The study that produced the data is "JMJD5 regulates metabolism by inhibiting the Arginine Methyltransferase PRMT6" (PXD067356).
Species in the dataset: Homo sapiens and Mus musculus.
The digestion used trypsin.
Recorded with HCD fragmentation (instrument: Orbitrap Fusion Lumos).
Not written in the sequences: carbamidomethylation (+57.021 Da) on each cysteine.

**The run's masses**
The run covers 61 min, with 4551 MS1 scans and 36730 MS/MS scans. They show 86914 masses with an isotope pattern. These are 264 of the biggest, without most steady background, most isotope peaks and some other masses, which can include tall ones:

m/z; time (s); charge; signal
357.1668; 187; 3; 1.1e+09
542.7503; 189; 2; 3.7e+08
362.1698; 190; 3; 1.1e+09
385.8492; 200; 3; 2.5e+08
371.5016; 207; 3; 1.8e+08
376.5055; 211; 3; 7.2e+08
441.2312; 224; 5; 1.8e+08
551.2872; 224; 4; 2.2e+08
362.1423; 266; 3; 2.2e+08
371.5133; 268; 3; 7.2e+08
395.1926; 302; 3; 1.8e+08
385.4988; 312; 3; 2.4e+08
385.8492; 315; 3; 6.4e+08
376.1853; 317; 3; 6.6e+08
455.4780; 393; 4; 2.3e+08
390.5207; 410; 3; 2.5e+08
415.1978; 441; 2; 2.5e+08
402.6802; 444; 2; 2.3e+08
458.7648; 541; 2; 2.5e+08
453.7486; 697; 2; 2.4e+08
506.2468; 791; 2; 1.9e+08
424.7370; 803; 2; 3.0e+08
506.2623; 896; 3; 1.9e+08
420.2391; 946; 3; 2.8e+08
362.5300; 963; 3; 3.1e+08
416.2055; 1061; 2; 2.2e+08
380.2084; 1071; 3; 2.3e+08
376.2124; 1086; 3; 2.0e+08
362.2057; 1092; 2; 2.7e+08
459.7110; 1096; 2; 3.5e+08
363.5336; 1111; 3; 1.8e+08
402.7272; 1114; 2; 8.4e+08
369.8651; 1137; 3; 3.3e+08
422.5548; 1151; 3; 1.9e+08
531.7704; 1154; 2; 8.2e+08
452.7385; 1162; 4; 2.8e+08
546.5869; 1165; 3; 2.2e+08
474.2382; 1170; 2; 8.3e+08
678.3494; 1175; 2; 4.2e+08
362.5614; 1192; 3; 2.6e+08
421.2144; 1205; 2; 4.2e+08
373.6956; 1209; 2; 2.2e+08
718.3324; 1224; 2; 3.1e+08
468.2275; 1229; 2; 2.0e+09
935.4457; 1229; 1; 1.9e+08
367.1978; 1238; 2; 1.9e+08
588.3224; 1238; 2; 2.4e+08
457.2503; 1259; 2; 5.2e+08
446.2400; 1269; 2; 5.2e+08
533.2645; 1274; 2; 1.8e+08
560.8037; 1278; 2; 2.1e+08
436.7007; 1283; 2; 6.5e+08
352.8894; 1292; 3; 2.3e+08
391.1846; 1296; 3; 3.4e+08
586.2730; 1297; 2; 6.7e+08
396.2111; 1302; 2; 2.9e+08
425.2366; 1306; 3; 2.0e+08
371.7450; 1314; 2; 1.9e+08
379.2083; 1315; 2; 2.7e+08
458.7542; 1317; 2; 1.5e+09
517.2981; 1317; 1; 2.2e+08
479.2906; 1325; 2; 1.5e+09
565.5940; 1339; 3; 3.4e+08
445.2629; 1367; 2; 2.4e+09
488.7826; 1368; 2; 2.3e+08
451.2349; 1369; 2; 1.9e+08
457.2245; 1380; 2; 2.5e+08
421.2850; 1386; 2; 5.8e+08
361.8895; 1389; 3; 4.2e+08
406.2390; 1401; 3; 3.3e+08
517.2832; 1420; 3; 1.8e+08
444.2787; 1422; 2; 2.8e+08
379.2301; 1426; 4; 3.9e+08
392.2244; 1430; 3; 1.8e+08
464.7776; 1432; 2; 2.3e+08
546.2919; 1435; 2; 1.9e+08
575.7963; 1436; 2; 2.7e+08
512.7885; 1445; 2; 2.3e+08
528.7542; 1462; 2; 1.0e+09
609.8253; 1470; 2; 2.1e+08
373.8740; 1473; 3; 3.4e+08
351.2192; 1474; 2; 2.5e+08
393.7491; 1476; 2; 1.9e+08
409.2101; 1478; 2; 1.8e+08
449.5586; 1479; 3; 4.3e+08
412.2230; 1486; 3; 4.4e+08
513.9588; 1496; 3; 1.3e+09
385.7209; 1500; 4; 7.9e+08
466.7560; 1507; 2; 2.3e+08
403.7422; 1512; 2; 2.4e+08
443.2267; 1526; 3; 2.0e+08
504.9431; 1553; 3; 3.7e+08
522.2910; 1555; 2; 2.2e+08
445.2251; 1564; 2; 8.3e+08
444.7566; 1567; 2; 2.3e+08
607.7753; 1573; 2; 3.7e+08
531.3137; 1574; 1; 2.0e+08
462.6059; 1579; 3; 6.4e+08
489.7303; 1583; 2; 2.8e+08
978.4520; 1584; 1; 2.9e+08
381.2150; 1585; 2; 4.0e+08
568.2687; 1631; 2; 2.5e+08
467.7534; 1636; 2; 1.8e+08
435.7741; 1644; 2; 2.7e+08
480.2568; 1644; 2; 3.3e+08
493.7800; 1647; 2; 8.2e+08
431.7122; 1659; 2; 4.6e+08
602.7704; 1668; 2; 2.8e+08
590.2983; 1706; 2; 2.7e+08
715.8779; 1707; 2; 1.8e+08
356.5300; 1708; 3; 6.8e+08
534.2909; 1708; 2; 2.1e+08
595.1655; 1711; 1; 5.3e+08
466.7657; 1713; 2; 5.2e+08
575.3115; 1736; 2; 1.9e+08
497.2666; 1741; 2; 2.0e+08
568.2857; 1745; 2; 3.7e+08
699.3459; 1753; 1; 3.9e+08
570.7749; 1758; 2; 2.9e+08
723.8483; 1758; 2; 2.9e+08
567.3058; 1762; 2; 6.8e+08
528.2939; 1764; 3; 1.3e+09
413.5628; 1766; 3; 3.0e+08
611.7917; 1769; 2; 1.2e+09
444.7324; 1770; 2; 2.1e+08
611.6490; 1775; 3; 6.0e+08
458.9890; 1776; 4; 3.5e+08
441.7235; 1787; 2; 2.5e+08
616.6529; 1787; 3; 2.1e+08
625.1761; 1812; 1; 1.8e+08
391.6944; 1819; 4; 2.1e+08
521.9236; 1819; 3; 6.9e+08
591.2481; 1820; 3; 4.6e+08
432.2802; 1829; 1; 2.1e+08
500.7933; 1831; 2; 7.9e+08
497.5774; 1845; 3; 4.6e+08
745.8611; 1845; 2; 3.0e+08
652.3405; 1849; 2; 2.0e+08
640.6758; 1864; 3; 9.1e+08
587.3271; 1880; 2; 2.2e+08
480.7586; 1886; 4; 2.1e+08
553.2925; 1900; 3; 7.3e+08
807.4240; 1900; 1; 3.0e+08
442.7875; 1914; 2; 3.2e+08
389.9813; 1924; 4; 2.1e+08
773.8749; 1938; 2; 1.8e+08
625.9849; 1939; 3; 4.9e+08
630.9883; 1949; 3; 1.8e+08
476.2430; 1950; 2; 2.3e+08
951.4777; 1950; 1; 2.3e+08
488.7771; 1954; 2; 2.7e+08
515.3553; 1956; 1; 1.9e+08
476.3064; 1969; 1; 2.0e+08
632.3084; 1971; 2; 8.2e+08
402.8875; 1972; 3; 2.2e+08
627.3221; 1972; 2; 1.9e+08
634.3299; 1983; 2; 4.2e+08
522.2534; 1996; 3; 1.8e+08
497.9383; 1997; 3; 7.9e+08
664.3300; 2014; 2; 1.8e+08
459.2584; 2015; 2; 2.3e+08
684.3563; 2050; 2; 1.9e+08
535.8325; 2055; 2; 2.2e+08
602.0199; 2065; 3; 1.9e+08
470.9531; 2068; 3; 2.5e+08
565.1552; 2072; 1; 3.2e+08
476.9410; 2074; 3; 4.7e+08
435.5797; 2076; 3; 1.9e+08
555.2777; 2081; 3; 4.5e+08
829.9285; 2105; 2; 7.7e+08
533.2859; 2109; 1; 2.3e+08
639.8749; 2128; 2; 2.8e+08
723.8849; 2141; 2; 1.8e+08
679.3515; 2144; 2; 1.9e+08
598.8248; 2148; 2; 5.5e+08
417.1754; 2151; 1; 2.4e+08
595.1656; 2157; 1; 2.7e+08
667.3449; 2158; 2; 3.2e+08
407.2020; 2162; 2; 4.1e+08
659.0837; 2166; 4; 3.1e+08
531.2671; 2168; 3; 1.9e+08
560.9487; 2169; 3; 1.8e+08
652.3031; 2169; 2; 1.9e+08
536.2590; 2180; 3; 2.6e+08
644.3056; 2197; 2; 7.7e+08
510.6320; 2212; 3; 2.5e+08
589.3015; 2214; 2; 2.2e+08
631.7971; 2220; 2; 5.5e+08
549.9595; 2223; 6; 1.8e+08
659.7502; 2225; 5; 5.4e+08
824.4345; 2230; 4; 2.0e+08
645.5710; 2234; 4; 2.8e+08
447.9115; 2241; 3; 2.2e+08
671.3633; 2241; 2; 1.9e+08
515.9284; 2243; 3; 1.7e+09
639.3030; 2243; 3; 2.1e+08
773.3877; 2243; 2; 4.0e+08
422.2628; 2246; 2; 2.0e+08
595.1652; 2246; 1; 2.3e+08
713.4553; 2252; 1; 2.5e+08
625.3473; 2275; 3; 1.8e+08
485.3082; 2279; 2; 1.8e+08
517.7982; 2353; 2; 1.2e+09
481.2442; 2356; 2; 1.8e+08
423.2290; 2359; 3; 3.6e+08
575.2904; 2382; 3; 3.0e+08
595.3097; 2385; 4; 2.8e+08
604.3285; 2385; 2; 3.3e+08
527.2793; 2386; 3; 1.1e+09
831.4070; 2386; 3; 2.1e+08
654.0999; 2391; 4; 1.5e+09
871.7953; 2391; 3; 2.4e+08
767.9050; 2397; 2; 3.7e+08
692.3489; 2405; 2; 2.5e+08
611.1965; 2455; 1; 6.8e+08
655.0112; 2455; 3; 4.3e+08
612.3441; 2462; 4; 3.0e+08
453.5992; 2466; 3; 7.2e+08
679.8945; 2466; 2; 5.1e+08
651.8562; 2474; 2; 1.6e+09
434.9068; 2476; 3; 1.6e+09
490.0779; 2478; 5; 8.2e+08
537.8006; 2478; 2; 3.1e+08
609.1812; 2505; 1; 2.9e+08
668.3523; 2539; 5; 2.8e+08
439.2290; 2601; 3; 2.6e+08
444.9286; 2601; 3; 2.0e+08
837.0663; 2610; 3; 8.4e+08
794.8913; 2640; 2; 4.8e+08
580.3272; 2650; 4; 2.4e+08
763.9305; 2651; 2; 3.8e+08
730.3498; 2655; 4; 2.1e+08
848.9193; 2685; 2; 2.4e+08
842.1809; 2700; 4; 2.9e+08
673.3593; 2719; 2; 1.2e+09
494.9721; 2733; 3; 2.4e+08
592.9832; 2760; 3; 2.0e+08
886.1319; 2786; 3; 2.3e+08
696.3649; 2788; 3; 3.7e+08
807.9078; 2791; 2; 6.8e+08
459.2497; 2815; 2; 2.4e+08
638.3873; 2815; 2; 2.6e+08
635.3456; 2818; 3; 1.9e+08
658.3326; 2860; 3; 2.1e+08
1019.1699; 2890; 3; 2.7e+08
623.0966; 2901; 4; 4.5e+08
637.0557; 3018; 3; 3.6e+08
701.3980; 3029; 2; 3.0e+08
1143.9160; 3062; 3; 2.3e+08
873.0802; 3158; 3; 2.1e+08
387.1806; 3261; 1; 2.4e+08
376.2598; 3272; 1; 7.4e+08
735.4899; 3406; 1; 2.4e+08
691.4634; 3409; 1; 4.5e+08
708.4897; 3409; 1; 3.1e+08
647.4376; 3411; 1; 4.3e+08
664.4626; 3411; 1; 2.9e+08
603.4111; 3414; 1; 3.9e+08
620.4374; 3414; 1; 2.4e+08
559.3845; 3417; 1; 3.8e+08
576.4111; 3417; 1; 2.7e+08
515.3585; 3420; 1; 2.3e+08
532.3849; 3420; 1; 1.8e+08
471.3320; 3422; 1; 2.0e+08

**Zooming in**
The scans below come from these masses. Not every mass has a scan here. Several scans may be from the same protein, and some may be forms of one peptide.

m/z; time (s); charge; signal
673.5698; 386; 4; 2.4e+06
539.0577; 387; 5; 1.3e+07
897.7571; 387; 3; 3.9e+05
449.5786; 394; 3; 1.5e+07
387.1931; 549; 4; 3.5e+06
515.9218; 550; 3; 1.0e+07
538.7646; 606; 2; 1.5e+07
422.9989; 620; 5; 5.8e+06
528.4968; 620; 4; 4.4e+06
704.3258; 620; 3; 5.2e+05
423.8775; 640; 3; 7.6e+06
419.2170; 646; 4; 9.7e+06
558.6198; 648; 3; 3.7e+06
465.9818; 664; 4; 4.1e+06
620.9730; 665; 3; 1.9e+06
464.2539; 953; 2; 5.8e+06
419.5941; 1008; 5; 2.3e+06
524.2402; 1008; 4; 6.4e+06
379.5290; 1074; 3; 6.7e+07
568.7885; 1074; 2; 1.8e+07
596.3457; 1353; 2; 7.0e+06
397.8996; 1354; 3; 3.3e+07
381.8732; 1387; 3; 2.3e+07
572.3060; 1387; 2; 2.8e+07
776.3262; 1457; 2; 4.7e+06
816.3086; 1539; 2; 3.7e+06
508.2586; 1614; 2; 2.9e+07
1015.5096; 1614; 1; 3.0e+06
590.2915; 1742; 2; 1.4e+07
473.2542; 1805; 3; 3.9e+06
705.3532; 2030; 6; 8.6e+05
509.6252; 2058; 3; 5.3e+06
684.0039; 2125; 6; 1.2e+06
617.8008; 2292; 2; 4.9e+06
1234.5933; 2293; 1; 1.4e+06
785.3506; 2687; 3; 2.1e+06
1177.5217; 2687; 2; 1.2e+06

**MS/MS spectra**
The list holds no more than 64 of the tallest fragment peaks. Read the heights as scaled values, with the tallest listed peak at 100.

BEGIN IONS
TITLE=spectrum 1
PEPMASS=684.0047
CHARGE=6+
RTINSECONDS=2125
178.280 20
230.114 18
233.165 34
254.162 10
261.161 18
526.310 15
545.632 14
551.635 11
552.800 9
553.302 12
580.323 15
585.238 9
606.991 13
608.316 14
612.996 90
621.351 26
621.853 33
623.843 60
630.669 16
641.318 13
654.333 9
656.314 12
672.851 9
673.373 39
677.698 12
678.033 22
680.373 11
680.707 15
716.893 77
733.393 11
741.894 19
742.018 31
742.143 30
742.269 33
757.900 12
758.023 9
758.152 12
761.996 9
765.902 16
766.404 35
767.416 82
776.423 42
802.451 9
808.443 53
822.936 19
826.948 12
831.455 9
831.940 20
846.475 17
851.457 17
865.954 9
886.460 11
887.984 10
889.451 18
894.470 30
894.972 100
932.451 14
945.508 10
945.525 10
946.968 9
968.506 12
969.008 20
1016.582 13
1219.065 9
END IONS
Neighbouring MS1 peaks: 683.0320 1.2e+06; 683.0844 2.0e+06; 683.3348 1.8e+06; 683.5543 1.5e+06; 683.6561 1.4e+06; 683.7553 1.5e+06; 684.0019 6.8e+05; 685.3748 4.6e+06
Annotation: 580.323 (y10^2), 623.843 (y11^2), 673.373 (y12^2), 716.893 (y13^2), 767.416 (y14^2), 831.940 (y15^2), 889.451 (y16^2), 946.968 (y17^2), 230.114 (b2), 608.316 (b5), 802.451 (b14^2), 887.984 (b16^2), 945.508 (b17^2), 630.669 (b17^3), 1219.065 (b22^2), 822.936 (y15-H2O^2)
Peptide matches:
  TQQLHPVLQKPSVFGNDSDDDDETSVSESLQREAAKK (90%)

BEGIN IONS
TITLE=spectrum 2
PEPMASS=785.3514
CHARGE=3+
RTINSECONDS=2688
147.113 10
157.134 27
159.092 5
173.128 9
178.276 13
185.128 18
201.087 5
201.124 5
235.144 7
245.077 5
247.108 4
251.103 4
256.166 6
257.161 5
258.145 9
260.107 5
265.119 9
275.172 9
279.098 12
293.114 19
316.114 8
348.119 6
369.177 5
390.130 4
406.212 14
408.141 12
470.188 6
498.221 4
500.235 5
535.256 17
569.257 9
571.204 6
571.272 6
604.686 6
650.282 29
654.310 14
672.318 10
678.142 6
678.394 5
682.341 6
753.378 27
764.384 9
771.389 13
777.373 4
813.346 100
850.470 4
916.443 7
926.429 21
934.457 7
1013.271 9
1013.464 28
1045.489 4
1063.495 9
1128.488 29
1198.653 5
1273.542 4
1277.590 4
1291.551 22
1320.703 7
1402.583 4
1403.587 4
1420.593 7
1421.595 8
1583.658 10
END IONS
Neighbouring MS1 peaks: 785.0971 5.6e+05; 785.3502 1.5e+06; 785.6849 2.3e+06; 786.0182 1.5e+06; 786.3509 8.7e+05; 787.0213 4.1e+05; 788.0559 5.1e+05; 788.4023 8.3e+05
Annotation: 147.113 (y1), 275.172 (y2), 406.212 (y3), 535.256 (y4), 650.282 (y5), 813.346 (y6), 926.429 (y7), 1013.464 (y8), 1128.488 (y9), 1291.551 (y10), 1420.593 (y11), 1583.658 (y12), 185.128 (b2), 256.166 (b3), 500.235 (b5), 571.272 (b6), 672.318 (b7), 771.389 (b8), 934.457 (b9), 1063.495 (b10), 257.161 (y2-H2O), 258.145 (y2-NH3), 1273.542 (y10-H2O), 1402.583 (y11-H2O), 654.310 (b7-H2O), 753.378 (b8-H2O), 916.443 (b9-H2O), 1045.489 (b10-H2O), 157.134 (a2), 173.128 (int TV-CO), 201.087 (int AE), 201.124 (int TV), 245.077 (int ED), 251.103 (int YD-CO), 260.107 (int MQ), 265.119 (int YE-CO), 279.098 (int YD), 293.114 (int YE), 316.114 (int AED), 390.130 (int EYD-H2O), 408.141 (int EYD), 571.204 (int YEYD), 1403.587 (y11-H2O+i), 1421.595 (y11+i)
Peptide matches:
  ALAEDATVYEYDSIYDEMQK (99%)

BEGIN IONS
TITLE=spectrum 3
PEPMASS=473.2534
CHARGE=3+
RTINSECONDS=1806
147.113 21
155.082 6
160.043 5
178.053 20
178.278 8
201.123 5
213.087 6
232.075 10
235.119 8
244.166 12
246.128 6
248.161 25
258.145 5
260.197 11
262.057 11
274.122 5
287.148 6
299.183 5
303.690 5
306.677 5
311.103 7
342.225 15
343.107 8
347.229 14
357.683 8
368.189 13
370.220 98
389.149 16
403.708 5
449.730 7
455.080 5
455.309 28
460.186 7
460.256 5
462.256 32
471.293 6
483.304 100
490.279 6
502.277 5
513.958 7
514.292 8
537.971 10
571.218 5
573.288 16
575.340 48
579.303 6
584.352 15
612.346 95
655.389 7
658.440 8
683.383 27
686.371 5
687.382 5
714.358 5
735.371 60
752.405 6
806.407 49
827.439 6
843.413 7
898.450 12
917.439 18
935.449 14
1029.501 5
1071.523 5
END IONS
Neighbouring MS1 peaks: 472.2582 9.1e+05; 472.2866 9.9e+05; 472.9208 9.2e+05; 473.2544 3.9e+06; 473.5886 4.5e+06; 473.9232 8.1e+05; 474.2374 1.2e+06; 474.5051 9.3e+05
Annotation: 147.113 (y1), 248.161 (y2), 347.229 (y3), 462.256 (y4), 575.340 (y5), 735.371 (y6), 368.189 (y6^2), 806.407 (y7), 403.708 (y7^2), 935.449 (y8), 299.183 (b3), 370.220 (b4), 483.304 (b5), 612.346 (b6), 306.677 (b6^2), 683.383 (b7), 843.413 (b8), 1071.523 (b10), 917.439 (y8-H2O), 342.225 (a4), 455.309 (a5), 584.352 (a6), 655.389 (a7), 201.123 (int VT), 232.075 (int AC), 246.128 (int CL-CO), 274.122 (int CL), 389.149 (int CLD), 460.186 (int ACLD)
Peptide matches:
  RAAALEACLDVTK (99%)

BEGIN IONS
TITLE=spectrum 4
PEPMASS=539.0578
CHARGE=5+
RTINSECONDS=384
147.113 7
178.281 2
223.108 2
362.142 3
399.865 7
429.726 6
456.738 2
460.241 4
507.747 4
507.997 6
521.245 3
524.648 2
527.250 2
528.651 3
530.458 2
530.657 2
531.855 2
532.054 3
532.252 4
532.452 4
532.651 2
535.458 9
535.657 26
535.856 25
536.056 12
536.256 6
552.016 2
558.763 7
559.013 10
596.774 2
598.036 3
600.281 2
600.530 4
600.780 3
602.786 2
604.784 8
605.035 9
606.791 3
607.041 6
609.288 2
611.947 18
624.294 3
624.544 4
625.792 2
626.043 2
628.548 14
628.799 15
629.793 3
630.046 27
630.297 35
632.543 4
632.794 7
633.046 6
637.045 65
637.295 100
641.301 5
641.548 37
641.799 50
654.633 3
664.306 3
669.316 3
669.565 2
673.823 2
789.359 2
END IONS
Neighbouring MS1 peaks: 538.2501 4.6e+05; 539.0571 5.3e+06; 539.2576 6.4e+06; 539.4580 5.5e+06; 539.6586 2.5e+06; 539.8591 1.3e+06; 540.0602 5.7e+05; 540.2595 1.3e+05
Annotation: 147.113 (y1), 460.241 (y4), 429.726 (y7^2), 664.306 (b5), 596.774 (b9^2), 611.947 (b14^3), 654.633 (b15^3), 223.108 (a2), 535.458 (parent-H2O^5), 535.657 (parent-NH3^5), 535.856 (parent-NH3^5+i), 536.056 (parent-NH3^5+2i), 536.256 (parent-NH3^5+3i)
Peptide matches:
  YSQREQERDRQQNDQNRPSEK (90%)

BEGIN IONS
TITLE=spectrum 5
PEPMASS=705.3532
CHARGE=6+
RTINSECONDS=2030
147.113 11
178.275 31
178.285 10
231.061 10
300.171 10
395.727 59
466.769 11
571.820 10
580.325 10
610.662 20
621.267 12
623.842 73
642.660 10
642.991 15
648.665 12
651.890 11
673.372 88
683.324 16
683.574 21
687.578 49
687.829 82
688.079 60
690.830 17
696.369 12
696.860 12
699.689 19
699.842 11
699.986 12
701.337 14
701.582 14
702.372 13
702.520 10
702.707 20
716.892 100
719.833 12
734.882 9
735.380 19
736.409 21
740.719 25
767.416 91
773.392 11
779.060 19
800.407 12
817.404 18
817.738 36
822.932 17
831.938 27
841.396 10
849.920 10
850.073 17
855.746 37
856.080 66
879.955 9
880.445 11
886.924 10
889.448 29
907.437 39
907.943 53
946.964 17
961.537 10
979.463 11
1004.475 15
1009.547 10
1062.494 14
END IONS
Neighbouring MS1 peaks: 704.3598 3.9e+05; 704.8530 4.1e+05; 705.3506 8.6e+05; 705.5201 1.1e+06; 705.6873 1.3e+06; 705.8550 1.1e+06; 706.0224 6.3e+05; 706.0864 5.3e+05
Against scan 1, this peptide measures about 128.09 Da heavier. The peaks in common include scan 1's y10^2, y11^2, y12^2, y13^2, y14^2, y15^2, y16^2 and y17^2. Shifted by that mass, divided by the ion's charge: scan 1's b5 to 736.409 (b6 here), b17^2 to 1009.547 (b18^2 here).
Annotation: 147.113 (y1), 580.325 (y10^2), 623.842 (y11^2), 673.372 (y12^2), 716.892 (y13^2), 767.416 (y14^2), 831.938 (y15^2), 889.448 (y16^2), 946.964 (y17^2), 1004.475 (y18^2), 736.409 (b6), 466.769 (b8^2), 1009.547 (b18^2), 702.372 (b19^3), 740.719 (b20^3), 779.060 (b21^3), 817.404 (b22^3), 855.746 (b23^3), 822.932 (y15-H2O^2), 880.445 (y16-H2O^2), 702.520 (parent-NH3^6), 231.061 (int DD), 702.707 (b19^3+i), 817.738 (b22^3+i), 856.080 (b23^3+i)
Peptide matches:
  KTQQLHPVLQKPSVFGNDSDDDDETSVSESLQREAAKK (90%)

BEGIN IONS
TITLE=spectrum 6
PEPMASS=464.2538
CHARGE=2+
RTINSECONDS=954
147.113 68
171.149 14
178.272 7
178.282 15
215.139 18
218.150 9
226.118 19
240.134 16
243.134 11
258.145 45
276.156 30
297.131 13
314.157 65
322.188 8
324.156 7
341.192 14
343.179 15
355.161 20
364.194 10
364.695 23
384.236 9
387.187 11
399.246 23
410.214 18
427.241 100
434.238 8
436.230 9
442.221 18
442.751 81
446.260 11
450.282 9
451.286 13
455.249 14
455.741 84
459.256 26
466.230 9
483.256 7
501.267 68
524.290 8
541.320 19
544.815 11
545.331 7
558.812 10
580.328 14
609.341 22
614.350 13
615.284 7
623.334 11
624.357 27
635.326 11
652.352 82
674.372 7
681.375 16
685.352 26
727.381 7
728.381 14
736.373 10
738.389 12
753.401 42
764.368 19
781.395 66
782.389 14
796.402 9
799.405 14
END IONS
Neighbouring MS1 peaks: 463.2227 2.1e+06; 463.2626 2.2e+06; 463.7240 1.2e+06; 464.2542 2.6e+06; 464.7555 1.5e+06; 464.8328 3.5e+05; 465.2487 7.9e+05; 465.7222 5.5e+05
Annotation: 147.113 (y1), 276.156 (y2), 501.267 (y4), 614.350 (y5), 314.157 (b2), 427.241 (b3), 524.290 (b4), 652.352 (b5), 781.395 (b6), 258.145 (y2-H2O), 387.187 (y3-NH3), 483.256 (y4-H2O), 297.131 (b2-NH3), 410.214 (b3-NH3), 635.326 (b5-NH3), 764.368 (b6-NH3), 399.246 (a3), 624.357 (a5), 753.401 (a6), 455.249 (parent-H2O^2), 455.741 (parent-NH3^2), 226.118 (int PQ), 355.161 (int PQE)
Peptide matches:
  [+43.0058]-NRIPQEK (90%)

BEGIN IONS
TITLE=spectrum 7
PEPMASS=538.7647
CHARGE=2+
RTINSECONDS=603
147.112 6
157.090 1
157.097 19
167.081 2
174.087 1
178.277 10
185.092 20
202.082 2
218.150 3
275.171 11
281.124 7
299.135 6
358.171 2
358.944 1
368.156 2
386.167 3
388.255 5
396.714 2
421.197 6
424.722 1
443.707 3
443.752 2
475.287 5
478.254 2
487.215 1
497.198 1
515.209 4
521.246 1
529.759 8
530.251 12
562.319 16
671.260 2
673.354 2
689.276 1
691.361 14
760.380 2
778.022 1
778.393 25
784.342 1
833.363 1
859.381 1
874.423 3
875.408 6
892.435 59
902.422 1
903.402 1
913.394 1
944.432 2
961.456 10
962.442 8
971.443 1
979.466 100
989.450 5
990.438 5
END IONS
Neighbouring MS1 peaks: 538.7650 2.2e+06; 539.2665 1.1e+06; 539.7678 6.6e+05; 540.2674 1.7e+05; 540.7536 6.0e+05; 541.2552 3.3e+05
Annotation: 147.112 (y1), 218.150 (y2), 275.171 (y3), 388.255 (y4), 475.287 (y5), 562.319 (y6), 691.361 (y7), 778.393 (y8), 892.435 (y9), 979.466 (y10), 185.092 (b2), 299.135 (b3), 386.167 (b4), 515.209 (b5), 689.276 (b7), 859.381 (b9), 673.354 (y7-H2O), 760.380 (y8-H2O), 874.423 (y9-H2O), 875.408 (y9-NH3), 961.456 (y10-H2O), 962.442 (y10-NH3), 167.081 (b2-H2O), 281.124 (b3-H2O), 368.156 (b4-H2O), 497.198 (b5-H2O), 671.260 (b7-H2O), 784.342 (b8-H2O), 913.394 (b10-NH3), 157.097 (a2), 358.171 (a4), 487.215 (a5), 529.759 (parent-H2O^2), 530.251 (parent-NH3^2), 174.087 (int SN-CO), 202.082 (int SN)
Peptide matches:
  PSNSESSLGAK (99%)

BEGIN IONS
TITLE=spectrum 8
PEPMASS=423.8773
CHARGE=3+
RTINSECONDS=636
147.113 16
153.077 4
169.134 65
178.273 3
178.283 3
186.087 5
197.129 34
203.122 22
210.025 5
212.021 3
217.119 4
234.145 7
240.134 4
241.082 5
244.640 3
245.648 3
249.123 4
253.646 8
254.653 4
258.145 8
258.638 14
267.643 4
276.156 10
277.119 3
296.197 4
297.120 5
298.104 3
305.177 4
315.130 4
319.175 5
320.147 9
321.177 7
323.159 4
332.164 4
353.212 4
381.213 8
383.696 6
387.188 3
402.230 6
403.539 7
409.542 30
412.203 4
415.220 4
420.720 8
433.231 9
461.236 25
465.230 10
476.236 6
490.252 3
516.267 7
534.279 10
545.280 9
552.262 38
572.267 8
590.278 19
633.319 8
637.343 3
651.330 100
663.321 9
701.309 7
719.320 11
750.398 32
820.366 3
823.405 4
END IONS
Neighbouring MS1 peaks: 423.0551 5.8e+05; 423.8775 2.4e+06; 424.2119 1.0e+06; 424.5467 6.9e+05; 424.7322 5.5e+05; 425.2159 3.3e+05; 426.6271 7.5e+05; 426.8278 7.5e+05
Annotation: nothing assigned
Peptide matches: unknown

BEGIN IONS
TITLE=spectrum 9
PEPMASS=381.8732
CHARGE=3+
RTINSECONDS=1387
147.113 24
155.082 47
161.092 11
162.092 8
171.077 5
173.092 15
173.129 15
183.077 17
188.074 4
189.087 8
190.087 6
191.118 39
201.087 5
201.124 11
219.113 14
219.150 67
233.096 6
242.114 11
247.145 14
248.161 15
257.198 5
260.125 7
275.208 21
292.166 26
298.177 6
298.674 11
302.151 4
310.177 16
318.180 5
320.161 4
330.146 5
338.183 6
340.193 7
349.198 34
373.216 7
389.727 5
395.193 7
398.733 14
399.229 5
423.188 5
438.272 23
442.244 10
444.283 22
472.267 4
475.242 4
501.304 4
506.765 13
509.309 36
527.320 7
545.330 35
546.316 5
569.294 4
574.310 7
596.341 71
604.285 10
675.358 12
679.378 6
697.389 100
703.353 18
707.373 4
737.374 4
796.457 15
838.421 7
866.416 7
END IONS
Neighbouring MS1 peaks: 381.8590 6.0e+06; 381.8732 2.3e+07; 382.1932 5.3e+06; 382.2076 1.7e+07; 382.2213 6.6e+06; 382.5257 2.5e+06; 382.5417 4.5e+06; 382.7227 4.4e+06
Annotation: 147.113 (y1), 275.208 (y2), 438.272 (y3), 509.309 (y4), 596.341 (y5), 298.674 (y5^2), 697.389 (y6), 349.198 (y6^2), 796.457 (y7), 398.733 (y7^2), 472.267 (y8^2), 201.087 (b2), 257.198 (y2-H2O), 679.378 (y6-H2O), 340.193 (y6-H2O^2), 389.727 (y7-H2O^2), 183.077 (b2-H2O), 330.146 (b3-H2O), 173.092 (a2), 320.161 (a3), 161.092 (int TS-CO), 171.077 (int TS-H2O), 173.129 (int VT-CO), 189.087 (int TS), 191.118 (int AF-CO), 201.124 (int VT), 219.113 (int AF), 219.150 (int FV-CO), 242.114 (int TSA-H2O), 247.145 (int FV), 260.125 (int TSA), 292.166 (int YK), 318.180 (int AFV), 423.188 (int TSAY)
Peptide matches:
  EAFVTSAYKK (99%)

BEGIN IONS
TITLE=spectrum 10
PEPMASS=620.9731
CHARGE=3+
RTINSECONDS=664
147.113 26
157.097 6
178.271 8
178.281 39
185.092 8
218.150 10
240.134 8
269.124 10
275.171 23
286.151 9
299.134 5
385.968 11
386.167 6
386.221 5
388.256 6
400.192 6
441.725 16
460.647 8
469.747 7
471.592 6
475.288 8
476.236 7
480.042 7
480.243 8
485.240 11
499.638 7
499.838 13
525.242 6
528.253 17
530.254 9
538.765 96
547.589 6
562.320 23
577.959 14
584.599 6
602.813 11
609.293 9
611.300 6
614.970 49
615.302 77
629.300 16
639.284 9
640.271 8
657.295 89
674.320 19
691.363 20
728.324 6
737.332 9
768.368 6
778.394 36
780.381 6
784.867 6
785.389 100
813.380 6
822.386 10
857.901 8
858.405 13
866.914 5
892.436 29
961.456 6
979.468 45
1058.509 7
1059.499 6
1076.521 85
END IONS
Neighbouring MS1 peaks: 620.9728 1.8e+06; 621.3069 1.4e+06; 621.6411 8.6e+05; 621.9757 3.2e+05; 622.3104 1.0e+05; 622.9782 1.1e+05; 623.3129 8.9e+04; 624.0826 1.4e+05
Relative to scan 7, this peptide measures about 784.38 Da heavier. The peaks in common include scan 7's y3, y4, y5, y6, y7, y8, y9 and y10.
Annotation: 147.113 (y1), 218.150 (y2), 275.171 (y3), 388.256 (y4), 475.288 (y5), 562.320 (y6), 691.363 (y7), 778.394 (y8), 892.436 (y9), 979.468 (y10), 1076.521 (y11), 538.765 (y11^2), 602.813 (y12^2), 577.959 (y16^3), 286.151 (b2), 400.192 (b3), 528.253 (b4), 657.295 (b5), 785.389 (b6), 441.725 (b7^2), 485.240 (b8^2), 737.332 (b13^2), 822.386 (b15^2), 857.901 (b16^2), 961.456 (y10-H2O), 1058.509 (y11-H2O), 1059.499 (y11-NH3), 530.254 (y11-NH3^2), 269.124 (b2-NH3), 639.284 (b5-H2O), 640.271 (b5-NH3), 768.368 (b6-NH3), 476.236 (b8-H2O^2), 728.324 (b13-H2O^2), 784.867 (b14-H2O^2), 813.380 (b15-H2O^2), 629.300 (a5), 614.970 (parent-H2O^3), 615.302 (parent-NH3^3), 157.097 (int PS-CO), 185.092 (int PS), 299.134 (int PSN), 386.167 (int PSNS), 858.405 (b16^2+i)
Peptide matches:
  ERNQEKPSNSESSLGAK (99%)

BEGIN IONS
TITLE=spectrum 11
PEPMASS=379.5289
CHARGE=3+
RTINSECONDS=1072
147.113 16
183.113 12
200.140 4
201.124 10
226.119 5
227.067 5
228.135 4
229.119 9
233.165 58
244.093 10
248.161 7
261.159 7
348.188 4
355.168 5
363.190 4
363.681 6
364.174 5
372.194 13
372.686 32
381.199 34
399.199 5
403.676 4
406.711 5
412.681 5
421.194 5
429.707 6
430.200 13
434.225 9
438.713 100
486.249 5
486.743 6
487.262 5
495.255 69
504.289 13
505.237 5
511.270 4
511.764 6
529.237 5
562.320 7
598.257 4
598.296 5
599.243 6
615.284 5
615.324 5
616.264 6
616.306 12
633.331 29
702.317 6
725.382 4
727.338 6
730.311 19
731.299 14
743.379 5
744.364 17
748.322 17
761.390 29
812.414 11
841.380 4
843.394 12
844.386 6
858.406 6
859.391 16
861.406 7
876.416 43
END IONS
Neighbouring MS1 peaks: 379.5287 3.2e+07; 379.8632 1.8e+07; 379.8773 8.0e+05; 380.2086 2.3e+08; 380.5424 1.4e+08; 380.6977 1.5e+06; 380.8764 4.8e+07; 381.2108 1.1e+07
Annotation: 147.113 (y1), 348.188 (y3), 504.289 (y4), 633.331 (y5), 761.390 (y6), 381.199 (y6^2), 495.255 (y8^2), 261.159 (b2), 876.416 (b7), 438.713 (b7^2), 487.262 (y4-NH3), 615.324 (y5-H2O), 616.306 (y5-NH3), 743.379 (y6-H2O), 744.364 (y6-NH3), 372.194 (y6-H2O^2), 372.686 (y6-NH3^2), 486.249 (y8-H2O^2), 486.743 (y8-NH3^2), 615.284 (b5-H2O), 616.264 (b5-NH3), 858.406 (b7-H2O), 859.391 (b7-NH3), 429.707 (b7-H2O^2), 430.200 (b7-NH3^2), 233.165 (a2), 201.124 (int LD-CO), 229.119 (int LD), 244.093 (int DQ), 529.237 (int DQER)
Peptide matches:
  FLDQERSNK (99%)
Apparently also in the isolation window: VQVSYKGETK/3 at m/z 380.21, with 228.135 (b2), 248.161 (y2), 434.225 (y4), 562.320 (y5), 725.382 (y6), 812.414 (y7)

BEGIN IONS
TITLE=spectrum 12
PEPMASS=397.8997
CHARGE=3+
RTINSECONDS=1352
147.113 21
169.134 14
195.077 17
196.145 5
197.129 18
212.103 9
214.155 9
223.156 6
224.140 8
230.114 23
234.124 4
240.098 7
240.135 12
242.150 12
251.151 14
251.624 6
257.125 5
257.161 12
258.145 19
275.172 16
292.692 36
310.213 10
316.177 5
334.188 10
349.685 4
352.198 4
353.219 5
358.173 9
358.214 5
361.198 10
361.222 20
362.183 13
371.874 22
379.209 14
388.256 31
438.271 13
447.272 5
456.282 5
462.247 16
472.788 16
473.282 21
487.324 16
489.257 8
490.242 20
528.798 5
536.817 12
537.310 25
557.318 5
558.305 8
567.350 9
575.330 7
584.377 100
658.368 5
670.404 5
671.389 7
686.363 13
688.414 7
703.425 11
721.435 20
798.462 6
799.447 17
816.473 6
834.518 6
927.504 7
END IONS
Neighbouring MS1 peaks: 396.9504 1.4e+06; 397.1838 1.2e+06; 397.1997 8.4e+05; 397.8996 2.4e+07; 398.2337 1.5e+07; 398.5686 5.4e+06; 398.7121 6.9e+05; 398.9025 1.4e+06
Annotation: 147.113 (y1), 275.172 (y2), 388.256 (y3), 487.324 (y4), 584.377 (y5), 292.692 (y5^2), 721.435 (y6), 361.222 (y6^2), 834.518 (y7), 230.114 (b2), 358.173 (b3), 257.161 (y2-H2O), 258.145 (y2-NH3), 567.350 (y5-NH3), 473.282 (y8-NH3^2), 537.310 (y9-NH3^2), 212.103 (b2-H2O), 169.134 (int PV-CO), 197.129 (int PV), 214.155 (int QL-CO), 223.156 (int LH-CO), 242.150 (int QL), 251.151 (int LH), 257.125 (int QQ), 310.213 (int PVL), 334.188 (int HPV), 379.209 (int QLH), 438.271 (int PVLQ), 447.272 (int LHPV)
Peptide matches:
  TQQLHPVLQK (99%)

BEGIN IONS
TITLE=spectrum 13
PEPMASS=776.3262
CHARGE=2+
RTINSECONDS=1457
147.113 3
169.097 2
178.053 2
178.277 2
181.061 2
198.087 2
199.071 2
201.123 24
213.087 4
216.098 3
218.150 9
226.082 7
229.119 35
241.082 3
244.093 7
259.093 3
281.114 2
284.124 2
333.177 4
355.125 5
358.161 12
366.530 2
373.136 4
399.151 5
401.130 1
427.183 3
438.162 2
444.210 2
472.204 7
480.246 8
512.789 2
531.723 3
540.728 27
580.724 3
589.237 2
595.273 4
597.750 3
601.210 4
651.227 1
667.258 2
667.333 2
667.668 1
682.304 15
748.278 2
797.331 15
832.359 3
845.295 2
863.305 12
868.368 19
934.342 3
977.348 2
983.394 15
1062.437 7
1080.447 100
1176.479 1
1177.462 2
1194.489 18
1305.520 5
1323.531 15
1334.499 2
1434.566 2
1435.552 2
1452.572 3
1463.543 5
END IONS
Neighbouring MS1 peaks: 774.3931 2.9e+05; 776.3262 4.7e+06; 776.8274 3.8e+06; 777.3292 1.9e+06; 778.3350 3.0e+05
Annotation: 147.113 (y1), 218.150 (y2), 333.177 (y3), 480.246 (y4), 595.273 (y5), 682.304 (y6), 797.331 (y7), 868.368 (y8), 983.394 (y9), 1080.447 (y10), 540.728 (y10^2), 1194.489 (y11), 597.750 (y11^2), 1323.531 (y12), 1452.572 (y13), 229.119 (b2), 358.161 (b3), 472.204 (b4), 1334.499 (b12), 1062.437 (y10-H2O), 531.723 (y10-H2O^2), 1176.479 (y11-H2O), 1177.462 (y11-NH3), 589.237 (y11-NH3^2), 1305.520 (y12-H2O), 1434.566 (y13-H2O), 1435.552 (y13-NH3), 667.258 (b6-NH3), 201.123 (a2), 444.210 (a4), 213.087 (int PD), 216.098 (int EN-CO), 226.082 (int EN-H2O), 241.082 (int EE-H2O), 244.093 (int EN), 259.093 (int EE), 284.124 (int PDA), 355.125 (int EEN-H2O), 373.136 (int EEN), 399.151 (int PDAD), 601.210 (int PDADSD)
Peptide matches:
  VEENPDADSDFDAK (99%)

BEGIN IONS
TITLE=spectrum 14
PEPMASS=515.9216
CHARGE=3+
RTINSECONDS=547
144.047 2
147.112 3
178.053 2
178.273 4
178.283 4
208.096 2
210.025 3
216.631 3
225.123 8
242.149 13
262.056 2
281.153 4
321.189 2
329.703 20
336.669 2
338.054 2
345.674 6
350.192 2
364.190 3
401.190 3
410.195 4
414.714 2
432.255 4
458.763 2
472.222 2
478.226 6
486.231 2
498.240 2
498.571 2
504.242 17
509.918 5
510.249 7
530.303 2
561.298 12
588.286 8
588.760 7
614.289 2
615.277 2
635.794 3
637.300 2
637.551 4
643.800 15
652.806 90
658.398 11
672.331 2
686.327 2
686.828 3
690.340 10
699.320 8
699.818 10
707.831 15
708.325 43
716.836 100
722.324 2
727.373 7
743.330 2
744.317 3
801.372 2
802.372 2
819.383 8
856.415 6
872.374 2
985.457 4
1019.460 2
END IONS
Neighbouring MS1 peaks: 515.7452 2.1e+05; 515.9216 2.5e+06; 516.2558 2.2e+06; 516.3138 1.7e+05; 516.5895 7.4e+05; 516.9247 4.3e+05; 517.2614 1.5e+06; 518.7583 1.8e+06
Annotation: 147.112 (y1), 432.255 (y3), 216.631 (y3^2), 561.298 (y4), 281.153 (y4^2), 690.340 (y5), 345.674 (y5^2), 819.383 (y6), 410.195 (y6^2), 1019.460 (y8), 588.286 (y9^2), 652.806 (y10^2), 716.836 (y11^2), 478.226 (y11^3), 242.149 (b2), 727.373 (b6), 364.190 (b6^2), 856.415 (b7), 985.457 (b8), 672.331 (y5-H2O), 336.669 (y5-H2O^2), 801.372 (y6-H2O), 401.190 (y6-H2O^2), 643.800 (y10-H2O^2), 707.831 (y11-H2O^2), 708.325 (y11-NH3^2), 225.123 (b2-NH3), 509.918 (parent-H2O^3), 510.249 (parent-NH3^3), 486.231 (int ERAE)
Peptide matches:
  LQERAEEEEREK (99%)

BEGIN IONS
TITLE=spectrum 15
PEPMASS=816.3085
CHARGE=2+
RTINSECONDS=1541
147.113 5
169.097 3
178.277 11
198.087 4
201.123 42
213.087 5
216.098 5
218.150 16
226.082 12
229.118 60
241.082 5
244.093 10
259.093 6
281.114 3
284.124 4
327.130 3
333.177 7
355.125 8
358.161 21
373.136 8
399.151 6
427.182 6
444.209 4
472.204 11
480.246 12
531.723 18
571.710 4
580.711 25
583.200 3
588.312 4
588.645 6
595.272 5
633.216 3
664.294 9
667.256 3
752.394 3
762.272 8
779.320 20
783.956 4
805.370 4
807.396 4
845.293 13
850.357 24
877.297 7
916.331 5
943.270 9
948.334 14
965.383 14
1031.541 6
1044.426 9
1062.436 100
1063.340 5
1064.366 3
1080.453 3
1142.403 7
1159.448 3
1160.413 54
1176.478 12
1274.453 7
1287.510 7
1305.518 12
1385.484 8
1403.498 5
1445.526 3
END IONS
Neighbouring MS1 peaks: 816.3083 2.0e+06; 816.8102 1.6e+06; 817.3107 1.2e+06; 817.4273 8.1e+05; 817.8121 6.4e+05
Relative to scan 13, the neutral mass is about 79.96 Da heavier. Recurring here: scan 13's b2, b3, b4, y1, y2, y3, y4 and y5. Shifted by that mass, divided by the ion's charge: that scan's y6 to 762.272, y7 to 877.297, y8 to 948.334, y10 to 1160.413, y10^2 to 580.711.
Annotation: 147.113 (y1), 218.150 (y2), 333.177 (y3), 480.246 (y4), 595.272 (y5), 762.272 (y6), 877.297 (y7), 948.334 (y8), 1160.413 (y10), 580.711 (y10^2), 1274.453 (y11), 1403.498 (y12), 229.118 (b2), 358.161 (b3), 472.204 (b4), 664.294 (y6-H3PO4), 779.320 (y7-H3PO4), 850.357 (y8-H3PO4), 965.383 (y9-H3PO4), 1062.436 (y10-H3PO4), 1142.403 (y10-H2O), 531.723 (y10-H3PO4^2), 571.710 (y10-H2O^2), 1176.478 (y11-H3PO4), 1305.518 (y12-H3PO4), 1385.484 (y12-H2O), 667.256 (b6-NH3), 201.123 (a2), 444.209 (a4), 213.087 (int PD), 216.098 (int EN-CO), 226.082 (int EN-H2O), 241.082 (int EE-H2O), 244.093 (int EN), 259.093 (int EE), 284.124 (int PDA), 327.130 (int NPD), 355.125 (int EEN-H2O), 373.136 (int EEN), 399.151 (int PDAD)
Peptide matches:
  VEENPDADS[+79.9663]DFDAK (99%)

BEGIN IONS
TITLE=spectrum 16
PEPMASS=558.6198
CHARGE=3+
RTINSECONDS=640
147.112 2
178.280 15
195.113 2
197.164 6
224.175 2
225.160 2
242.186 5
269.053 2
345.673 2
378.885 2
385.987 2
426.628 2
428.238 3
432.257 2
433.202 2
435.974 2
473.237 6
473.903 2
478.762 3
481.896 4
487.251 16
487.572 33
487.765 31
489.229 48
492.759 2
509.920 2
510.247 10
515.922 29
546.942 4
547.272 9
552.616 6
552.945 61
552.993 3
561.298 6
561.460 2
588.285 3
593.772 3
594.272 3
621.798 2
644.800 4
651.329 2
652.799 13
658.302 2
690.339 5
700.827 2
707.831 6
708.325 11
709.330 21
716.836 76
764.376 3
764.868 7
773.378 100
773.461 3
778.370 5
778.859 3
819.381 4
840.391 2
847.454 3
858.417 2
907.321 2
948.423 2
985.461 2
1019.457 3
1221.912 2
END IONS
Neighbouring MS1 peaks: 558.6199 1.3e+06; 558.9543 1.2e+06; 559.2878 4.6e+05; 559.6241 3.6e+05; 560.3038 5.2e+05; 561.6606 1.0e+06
Compared with scan 14, this peptide measures about 128.09 Da heavier. Shared peaks include that scan's y4, y5, y5^2, y6, y8, y9^2, y10^2 and y11^2. Moved by the same mass, divided by the ion's charge: scan 14's b6^2 to 428.238 (b7^2 here).
Annotation: 147.112 (y1), 432.257 (y3), 561.298 (y4), 690.339 (y5), 345.673 (y5^2), 819.381 (y6), 948.423 (y7), 1019.457 (y8), 588.285 (y9^2), 652.799 (y10^2), 716.836 (y11^2), 773.378 (y12^2), 515.922 (y12^3), 242.186 (b2), 428.238 (b7^2), 492.759 (b8^2), 621.798 (b10^2), 764.376 (b12^2), 707.831 (y11-H2O^2), 708.325 (y11-NH3^2), 764.868 (y12-NH3^2), 224.175 (b2-H2O), 225.160 (b2-NH3), 552.616 (parent-H2O^3), 552.945 (parent-NH3^3)
Peptide matches:
  KLQERAEEEEREK (99%)

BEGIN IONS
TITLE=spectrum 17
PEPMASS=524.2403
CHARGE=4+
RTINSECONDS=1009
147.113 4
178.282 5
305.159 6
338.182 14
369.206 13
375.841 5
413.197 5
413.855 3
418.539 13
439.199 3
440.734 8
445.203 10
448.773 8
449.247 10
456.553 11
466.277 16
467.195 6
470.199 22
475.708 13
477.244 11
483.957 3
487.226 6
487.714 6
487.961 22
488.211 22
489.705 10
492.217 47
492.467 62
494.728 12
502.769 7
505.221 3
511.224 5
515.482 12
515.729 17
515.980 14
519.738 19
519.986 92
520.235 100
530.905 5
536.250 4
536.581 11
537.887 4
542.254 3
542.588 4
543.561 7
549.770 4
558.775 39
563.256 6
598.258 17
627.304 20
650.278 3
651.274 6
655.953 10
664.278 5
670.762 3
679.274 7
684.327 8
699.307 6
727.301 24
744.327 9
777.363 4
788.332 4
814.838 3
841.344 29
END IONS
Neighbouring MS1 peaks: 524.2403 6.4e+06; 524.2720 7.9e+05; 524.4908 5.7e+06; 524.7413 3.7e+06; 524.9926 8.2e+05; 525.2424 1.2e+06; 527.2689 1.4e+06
Annotation: 147.113 (y1), 466.277 (y3), 369.206 (y5^2), 477.244 (y7^2), 558.775 (y8^2), 627.304 (y9^2), 418.539 (y9^3), 684.327 (y10^2), 456.553 (y10^3), 542.254 (y12^3), 470.199 (b4), 598.258 (b5), 727.301 (b6), 841.344 (b7), 489.705 (b8^2), 679.274 (b11^2), 505.221 (b12^3), 814.838 (b13^2), 543.561 (b13^3), 449.247 (y3-NH3), 549.770 (y8-H2O^2), 670.762 (b11-NH3^2), 699.307 (a6), 519.738 (parent-H2O^4), 519.986 (parent-NH3^4), 487.226 (int SRDQ), 488.211 (int TDRD), 536.250 (int YTDR), 520.235 (parent-NH3^4+i), 542.588 (y12^3+i)
Peptide matches:
  [-17.0265]-QSRDQENHYTDRDYRK (99%)

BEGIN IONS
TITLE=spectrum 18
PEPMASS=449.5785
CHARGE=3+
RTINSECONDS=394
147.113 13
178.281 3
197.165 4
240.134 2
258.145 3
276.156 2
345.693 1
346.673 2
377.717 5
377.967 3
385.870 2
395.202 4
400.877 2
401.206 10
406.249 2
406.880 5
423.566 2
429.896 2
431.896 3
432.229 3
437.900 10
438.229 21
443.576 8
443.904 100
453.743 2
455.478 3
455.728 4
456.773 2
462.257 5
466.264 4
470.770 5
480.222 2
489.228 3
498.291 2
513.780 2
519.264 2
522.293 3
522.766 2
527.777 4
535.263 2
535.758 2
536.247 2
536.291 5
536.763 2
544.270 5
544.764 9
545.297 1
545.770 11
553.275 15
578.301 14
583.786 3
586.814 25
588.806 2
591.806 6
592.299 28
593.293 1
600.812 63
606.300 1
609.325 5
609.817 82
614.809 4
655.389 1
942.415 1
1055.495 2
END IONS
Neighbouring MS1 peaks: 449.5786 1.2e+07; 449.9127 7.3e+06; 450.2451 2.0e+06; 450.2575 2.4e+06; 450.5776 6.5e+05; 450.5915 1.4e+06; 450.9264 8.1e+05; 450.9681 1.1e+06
Annotation: 147.113 (y1), 276.156 (y2), 346.673 (y5^2), 553.275 (y8^2), 609.817 (y9^2), 406.880 (y9^3), 655.389 (b5), 406.249 (b6^2), 470.770 (b7^2), 536.291 (b8^2), 600.812 (b9^2), 258.145 (y2-H2O), 544.270 (y8-H2O^2), 544.764 (y8-NH3^2), 462.257 (b7-NH3^2), 527.777 (b8-NH3^2), 591.806 (b9-H2O^2), 592.299 (b9-NH3^2), 443.576 (parent-H2O^3), 443.904 (parent-NH3^3)
Peptide matches:
  KIQREREMEK (99%)

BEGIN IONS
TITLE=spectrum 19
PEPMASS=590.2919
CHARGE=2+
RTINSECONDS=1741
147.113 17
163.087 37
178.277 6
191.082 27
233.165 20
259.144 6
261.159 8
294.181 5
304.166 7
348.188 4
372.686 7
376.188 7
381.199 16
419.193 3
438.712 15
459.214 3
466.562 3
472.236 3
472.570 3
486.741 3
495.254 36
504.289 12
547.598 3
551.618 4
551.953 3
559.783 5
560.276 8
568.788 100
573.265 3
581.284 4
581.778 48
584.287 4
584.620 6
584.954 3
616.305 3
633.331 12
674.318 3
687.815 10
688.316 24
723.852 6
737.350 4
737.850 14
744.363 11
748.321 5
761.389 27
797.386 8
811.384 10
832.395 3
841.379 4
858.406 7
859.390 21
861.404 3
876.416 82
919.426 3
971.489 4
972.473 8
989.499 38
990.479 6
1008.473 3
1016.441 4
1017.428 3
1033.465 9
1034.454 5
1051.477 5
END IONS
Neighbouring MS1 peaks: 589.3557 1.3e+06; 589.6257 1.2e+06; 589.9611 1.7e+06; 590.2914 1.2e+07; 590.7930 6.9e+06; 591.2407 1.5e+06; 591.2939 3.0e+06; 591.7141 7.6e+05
Against scan 11, the neutral mass is about 43.00 Da heavier. The peaks in common include scan 11's y1, y3, y4, y5, y6, y6^2 and y8^2. Shifted by that mass: that scan's b2 to 304.166, b7 to 919.426.
Annotation: 147.113 (y1), 261.159 (y2), 348.188 (y3), 504.289 (y4), 633.331 (y5), 761.389 (y6), 381.199 (y6^2), 876.416 (y7), 438.712 (y7^2), 989.499 (y8), 495.254 (y8^2), 191.082 (b1), 304.166 (b2), 419.193 (b3), 832.395 (b6), 919.426 (b7), 1033.465 (b8), 616.305 (y5-NH3), 744.363 (y6-NH3), 372.686 (y6-NH3^2), 858.406 (y7-H2O), 859.390 (y7-NH3), 971.489 (y8-H2O), 972.473 (y8-NH3), 486.741 (y8-NH3^2), 1016.441 (b8-NH3), 163.087 (a1), 581.284 (parent-H2O^2), 581.778 (parent-NH3^2)
Peptide matches:
  [+43.0058]-FLDQERSNK (80%)

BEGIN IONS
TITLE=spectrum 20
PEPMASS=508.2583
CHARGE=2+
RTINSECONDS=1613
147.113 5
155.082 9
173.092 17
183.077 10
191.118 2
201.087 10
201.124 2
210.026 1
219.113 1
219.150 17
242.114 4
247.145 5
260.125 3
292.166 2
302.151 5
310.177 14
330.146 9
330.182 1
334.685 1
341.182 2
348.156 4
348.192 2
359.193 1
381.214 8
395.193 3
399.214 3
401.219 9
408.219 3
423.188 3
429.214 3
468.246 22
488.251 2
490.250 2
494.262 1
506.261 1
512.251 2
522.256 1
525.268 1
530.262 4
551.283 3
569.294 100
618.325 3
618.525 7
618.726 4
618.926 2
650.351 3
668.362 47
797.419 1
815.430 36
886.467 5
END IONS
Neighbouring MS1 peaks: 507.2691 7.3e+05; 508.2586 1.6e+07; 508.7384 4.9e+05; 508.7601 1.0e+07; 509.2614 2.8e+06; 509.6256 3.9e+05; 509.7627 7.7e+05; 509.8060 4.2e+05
Relative to scan 9, this peptide measures about 128.10 Da lighter. Recurring here: scan 9's b2 and y1. Moved by the same mass: that scan's y3 to 310.177 (y2 here), y4 to 381.214 (y3 here), y5 to 468.246 (y4 here), y6 to 569.294 (y5 here), y7 to 668.362 (y6 here).
Annotation: 147.113 (y1), 310.177 (y2), 381.214 (y3), 468.246 (y4), 569.294 (y5), 668.362 (y6), 334.685 (y6^2), 815.430 (y7), 408.219 (y7^2), 886.467 (y8), 201.087 (b2), 348.156 (b3), 292.166 (y2-H2O), 551.283 (y5-H2O), 650.351 (y6-H2O), 797.419 (y7-H2O), 399.214 (y7-H2O^2), 183.077 (b2-H2O), 330.146 (b3-H2O), 429.214 (b4-H2O), 530.262 (b5-H2O), 173.092 (a2), 191.118 (int AF-CO), 201.124 (int VT), 219.113 (int AF), 219.150 (int FV-CO), 242.114 (int TSA-H2O), 247.145 (int FV), 260.125 (int TSA), 330.182 (int FVT-H2O), 348.192 (int FVT), 359.193 (int VTSA), 423.188 (int TSAY)
Peptide matches:
  EAFVTSAYK (99%)

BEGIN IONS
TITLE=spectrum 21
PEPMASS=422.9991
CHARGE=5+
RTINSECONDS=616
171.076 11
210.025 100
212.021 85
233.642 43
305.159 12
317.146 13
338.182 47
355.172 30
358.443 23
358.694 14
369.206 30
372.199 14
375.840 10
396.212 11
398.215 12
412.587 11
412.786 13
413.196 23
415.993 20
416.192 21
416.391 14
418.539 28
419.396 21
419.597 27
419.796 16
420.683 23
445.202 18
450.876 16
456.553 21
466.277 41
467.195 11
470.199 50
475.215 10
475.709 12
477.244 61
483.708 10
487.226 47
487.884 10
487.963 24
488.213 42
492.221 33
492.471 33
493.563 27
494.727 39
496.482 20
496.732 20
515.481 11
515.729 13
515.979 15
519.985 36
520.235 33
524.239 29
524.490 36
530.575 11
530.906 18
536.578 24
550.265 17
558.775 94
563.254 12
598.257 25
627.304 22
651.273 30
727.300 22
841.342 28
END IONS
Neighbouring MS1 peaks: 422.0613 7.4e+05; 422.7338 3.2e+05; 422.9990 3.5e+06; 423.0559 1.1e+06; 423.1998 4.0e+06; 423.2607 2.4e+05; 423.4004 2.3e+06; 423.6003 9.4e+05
Relative to scan 17, the neutral mass is about 17.03 Da heavier. The peaks in common include that scan's y3, y5^2, y7^2, y8^2, y9^2, y9^3 and y10^3. Moved by the same mass: that scan's b4 to 487.226.
Annotation: 466.277 (y3), 233.642 (y3^2), 369.206 (y5^2), 477.244 (y7^2), 558.775 (y8^2), 627.304 (y9^2), 418.539 (y9^3), 456.553 (y10^3), 372.199 (b3), 487.226 (b4), 550.265 (y8-NH3^2), 355.172 (b3-NH3), 470.199 (b4-NH3), 598.257 (b5-NH3), 727.300 (b6-NH3), 841.342 (b7-NH3), 420.683 (b7-H2O^2), 419.396 (parent-H2O^5), 419.597 (parent-NH3^5), 488.213 (int TDRD), 419.796 (parent-NH3^5+i)
Peptide matches:
  QSRDQENHYTDRDYRK (99%)

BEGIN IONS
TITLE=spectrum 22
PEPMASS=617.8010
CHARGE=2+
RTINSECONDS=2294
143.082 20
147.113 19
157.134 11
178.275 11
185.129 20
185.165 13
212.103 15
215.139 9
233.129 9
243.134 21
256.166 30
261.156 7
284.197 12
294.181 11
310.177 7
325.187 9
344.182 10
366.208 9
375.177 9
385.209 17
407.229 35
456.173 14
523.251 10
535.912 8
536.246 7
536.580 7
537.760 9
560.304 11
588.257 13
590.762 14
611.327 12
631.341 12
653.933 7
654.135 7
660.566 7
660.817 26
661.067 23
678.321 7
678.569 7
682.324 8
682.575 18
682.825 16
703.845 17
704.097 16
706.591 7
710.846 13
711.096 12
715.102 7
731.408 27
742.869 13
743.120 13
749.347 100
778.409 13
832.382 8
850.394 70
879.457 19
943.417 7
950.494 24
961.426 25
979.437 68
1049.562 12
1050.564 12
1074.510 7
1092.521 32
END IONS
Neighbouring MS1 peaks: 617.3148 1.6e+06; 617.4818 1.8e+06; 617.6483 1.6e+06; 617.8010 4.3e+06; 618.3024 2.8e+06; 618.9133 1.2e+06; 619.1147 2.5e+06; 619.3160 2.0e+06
Annotation: 147.113 (y1), 294.181 (y2), 523.251 (y4), 749.347 (y6), 375.177 (y6^2), 850.394 (y7), 979.437 (y8), 1092.521 (y9), 143.082 (b1), 256.166 (b2), 385.209 (b3), 832.382 (y7-H2O), 961.426 (y8-H2O), 1074.510 (y9-H2O), 537.760 (y9-H2O^2), 215.139 (int IE-CO), 243.134 (int IE), 344.182 (int IET), 456.173 (int PEND)
Peptide matches:
  [+43.0058]-VIETPENDFK (85%)

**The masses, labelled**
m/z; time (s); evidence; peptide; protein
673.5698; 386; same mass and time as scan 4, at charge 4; YSQREQERDRQQNDQNRPSEK; NSRP1
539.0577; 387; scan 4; YSQREQERDRQQNDQNRPSEK; NSRP1
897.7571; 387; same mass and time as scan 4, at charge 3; YSQREQERDRQQNDQNRPSEK; NSRP1
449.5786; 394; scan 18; KIQREREMEK; NSRP1
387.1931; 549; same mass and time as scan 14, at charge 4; LQERAEEEEREK; NSRP1
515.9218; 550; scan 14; LQERAEEEEREK; NSRP1
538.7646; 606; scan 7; PSNSESSLGAK; NSRP1
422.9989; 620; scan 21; QSRDQENHYTDRDYRK; NSRP1
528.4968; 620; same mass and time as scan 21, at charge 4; QSRDQENHYTDRDYRK; NSRP1
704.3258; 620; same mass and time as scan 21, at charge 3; QSRDQENHYTDRDYRK; NSRP1
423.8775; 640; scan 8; unknown; -
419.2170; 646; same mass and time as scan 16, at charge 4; KLQERAEEEEREK; NSRP1
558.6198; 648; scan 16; KLQERAEEEEREK; NSRP1
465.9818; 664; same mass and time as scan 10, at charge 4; ERNQEKPSNSESSLGAK; NSRP1
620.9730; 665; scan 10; ERNQEKPSNSESSLGAK; NSRP1
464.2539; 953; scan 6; [+43.0058]-NRIPQEK; NSRP1
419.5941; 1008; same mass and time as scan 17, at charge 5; [-17.0265]-QSRDQENHYTDRDYRK; NSRP1
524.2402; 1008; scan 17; [-17.0265]-QSRDQENHYTDRDYRK; NSRP1
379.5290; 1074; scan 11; FLDQERSNK; NSRP1
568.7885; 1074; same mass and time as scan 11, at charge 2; FLDQERSNK; NSRP1
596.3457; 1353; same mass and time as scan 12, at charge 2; TQQLHPVLQK; NSRP1
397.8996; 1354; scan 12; TQQLHPVLQK; NSRP1
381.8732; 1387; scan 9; EAFVTSAYKK; NSRP1
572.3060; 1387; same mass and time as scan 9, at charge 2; EAFVTSAYKK; NSRP1
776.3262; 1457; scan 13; VEENPDADSDFDAK; NSRP1
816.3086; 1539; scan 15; VEENPDADS[+79.9663]DFDAK; NSRP1
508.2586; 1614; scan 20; EAFVTSAYK; NSRP1
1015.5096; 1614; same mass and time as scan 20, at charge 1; EAFVTSAYK; NSRP1
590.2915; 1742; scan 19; [+43.0058]-FLDQERSNK (uncertain); NSRP1, if the peptide is right
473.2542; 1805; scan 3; RAAALEACLDVTK; NSRP1
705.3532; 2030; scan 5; KTQQLHPVLQKPSVFGNDSDDDDETSVSESLQREAAKK; NSRP1
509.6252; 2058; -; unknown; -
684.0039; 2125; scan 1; TQQLHPVLQKPSVFGNDSDDDDETSVSESLQREAAKK; NSRP1
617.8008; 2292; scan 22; [+43.0058]-VIETPENDFK; NSRP1
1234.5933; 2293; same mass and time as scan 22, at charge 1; [+43.0058]-VIETPENDFK; NSRP1
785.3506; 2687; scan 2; ALAEDATVYEYDSIYDEMQK; NSRP1
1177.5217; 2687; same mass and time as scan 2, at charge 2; ALAEDATVYEYDSIYDEMQK; NSRP1

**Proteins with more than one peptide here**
- Scans 1, 2, 3, 4, 5, 6, 7, 9, 10, 11, 12, 13, 14, 15, 16, 17, 18, 20, 21 and 22: 18 peptides of Nuclear speckle splicing regulatory protein 1 (NSRP1, Q9H0G5). These scans cover residues 15-52, 65-84, 125-134, 141-176, 225-231, 240-253, 272-281, 324-339, 387-407, 466-474 and 483-499 of its 558 residues. Scan 19 may belong here too.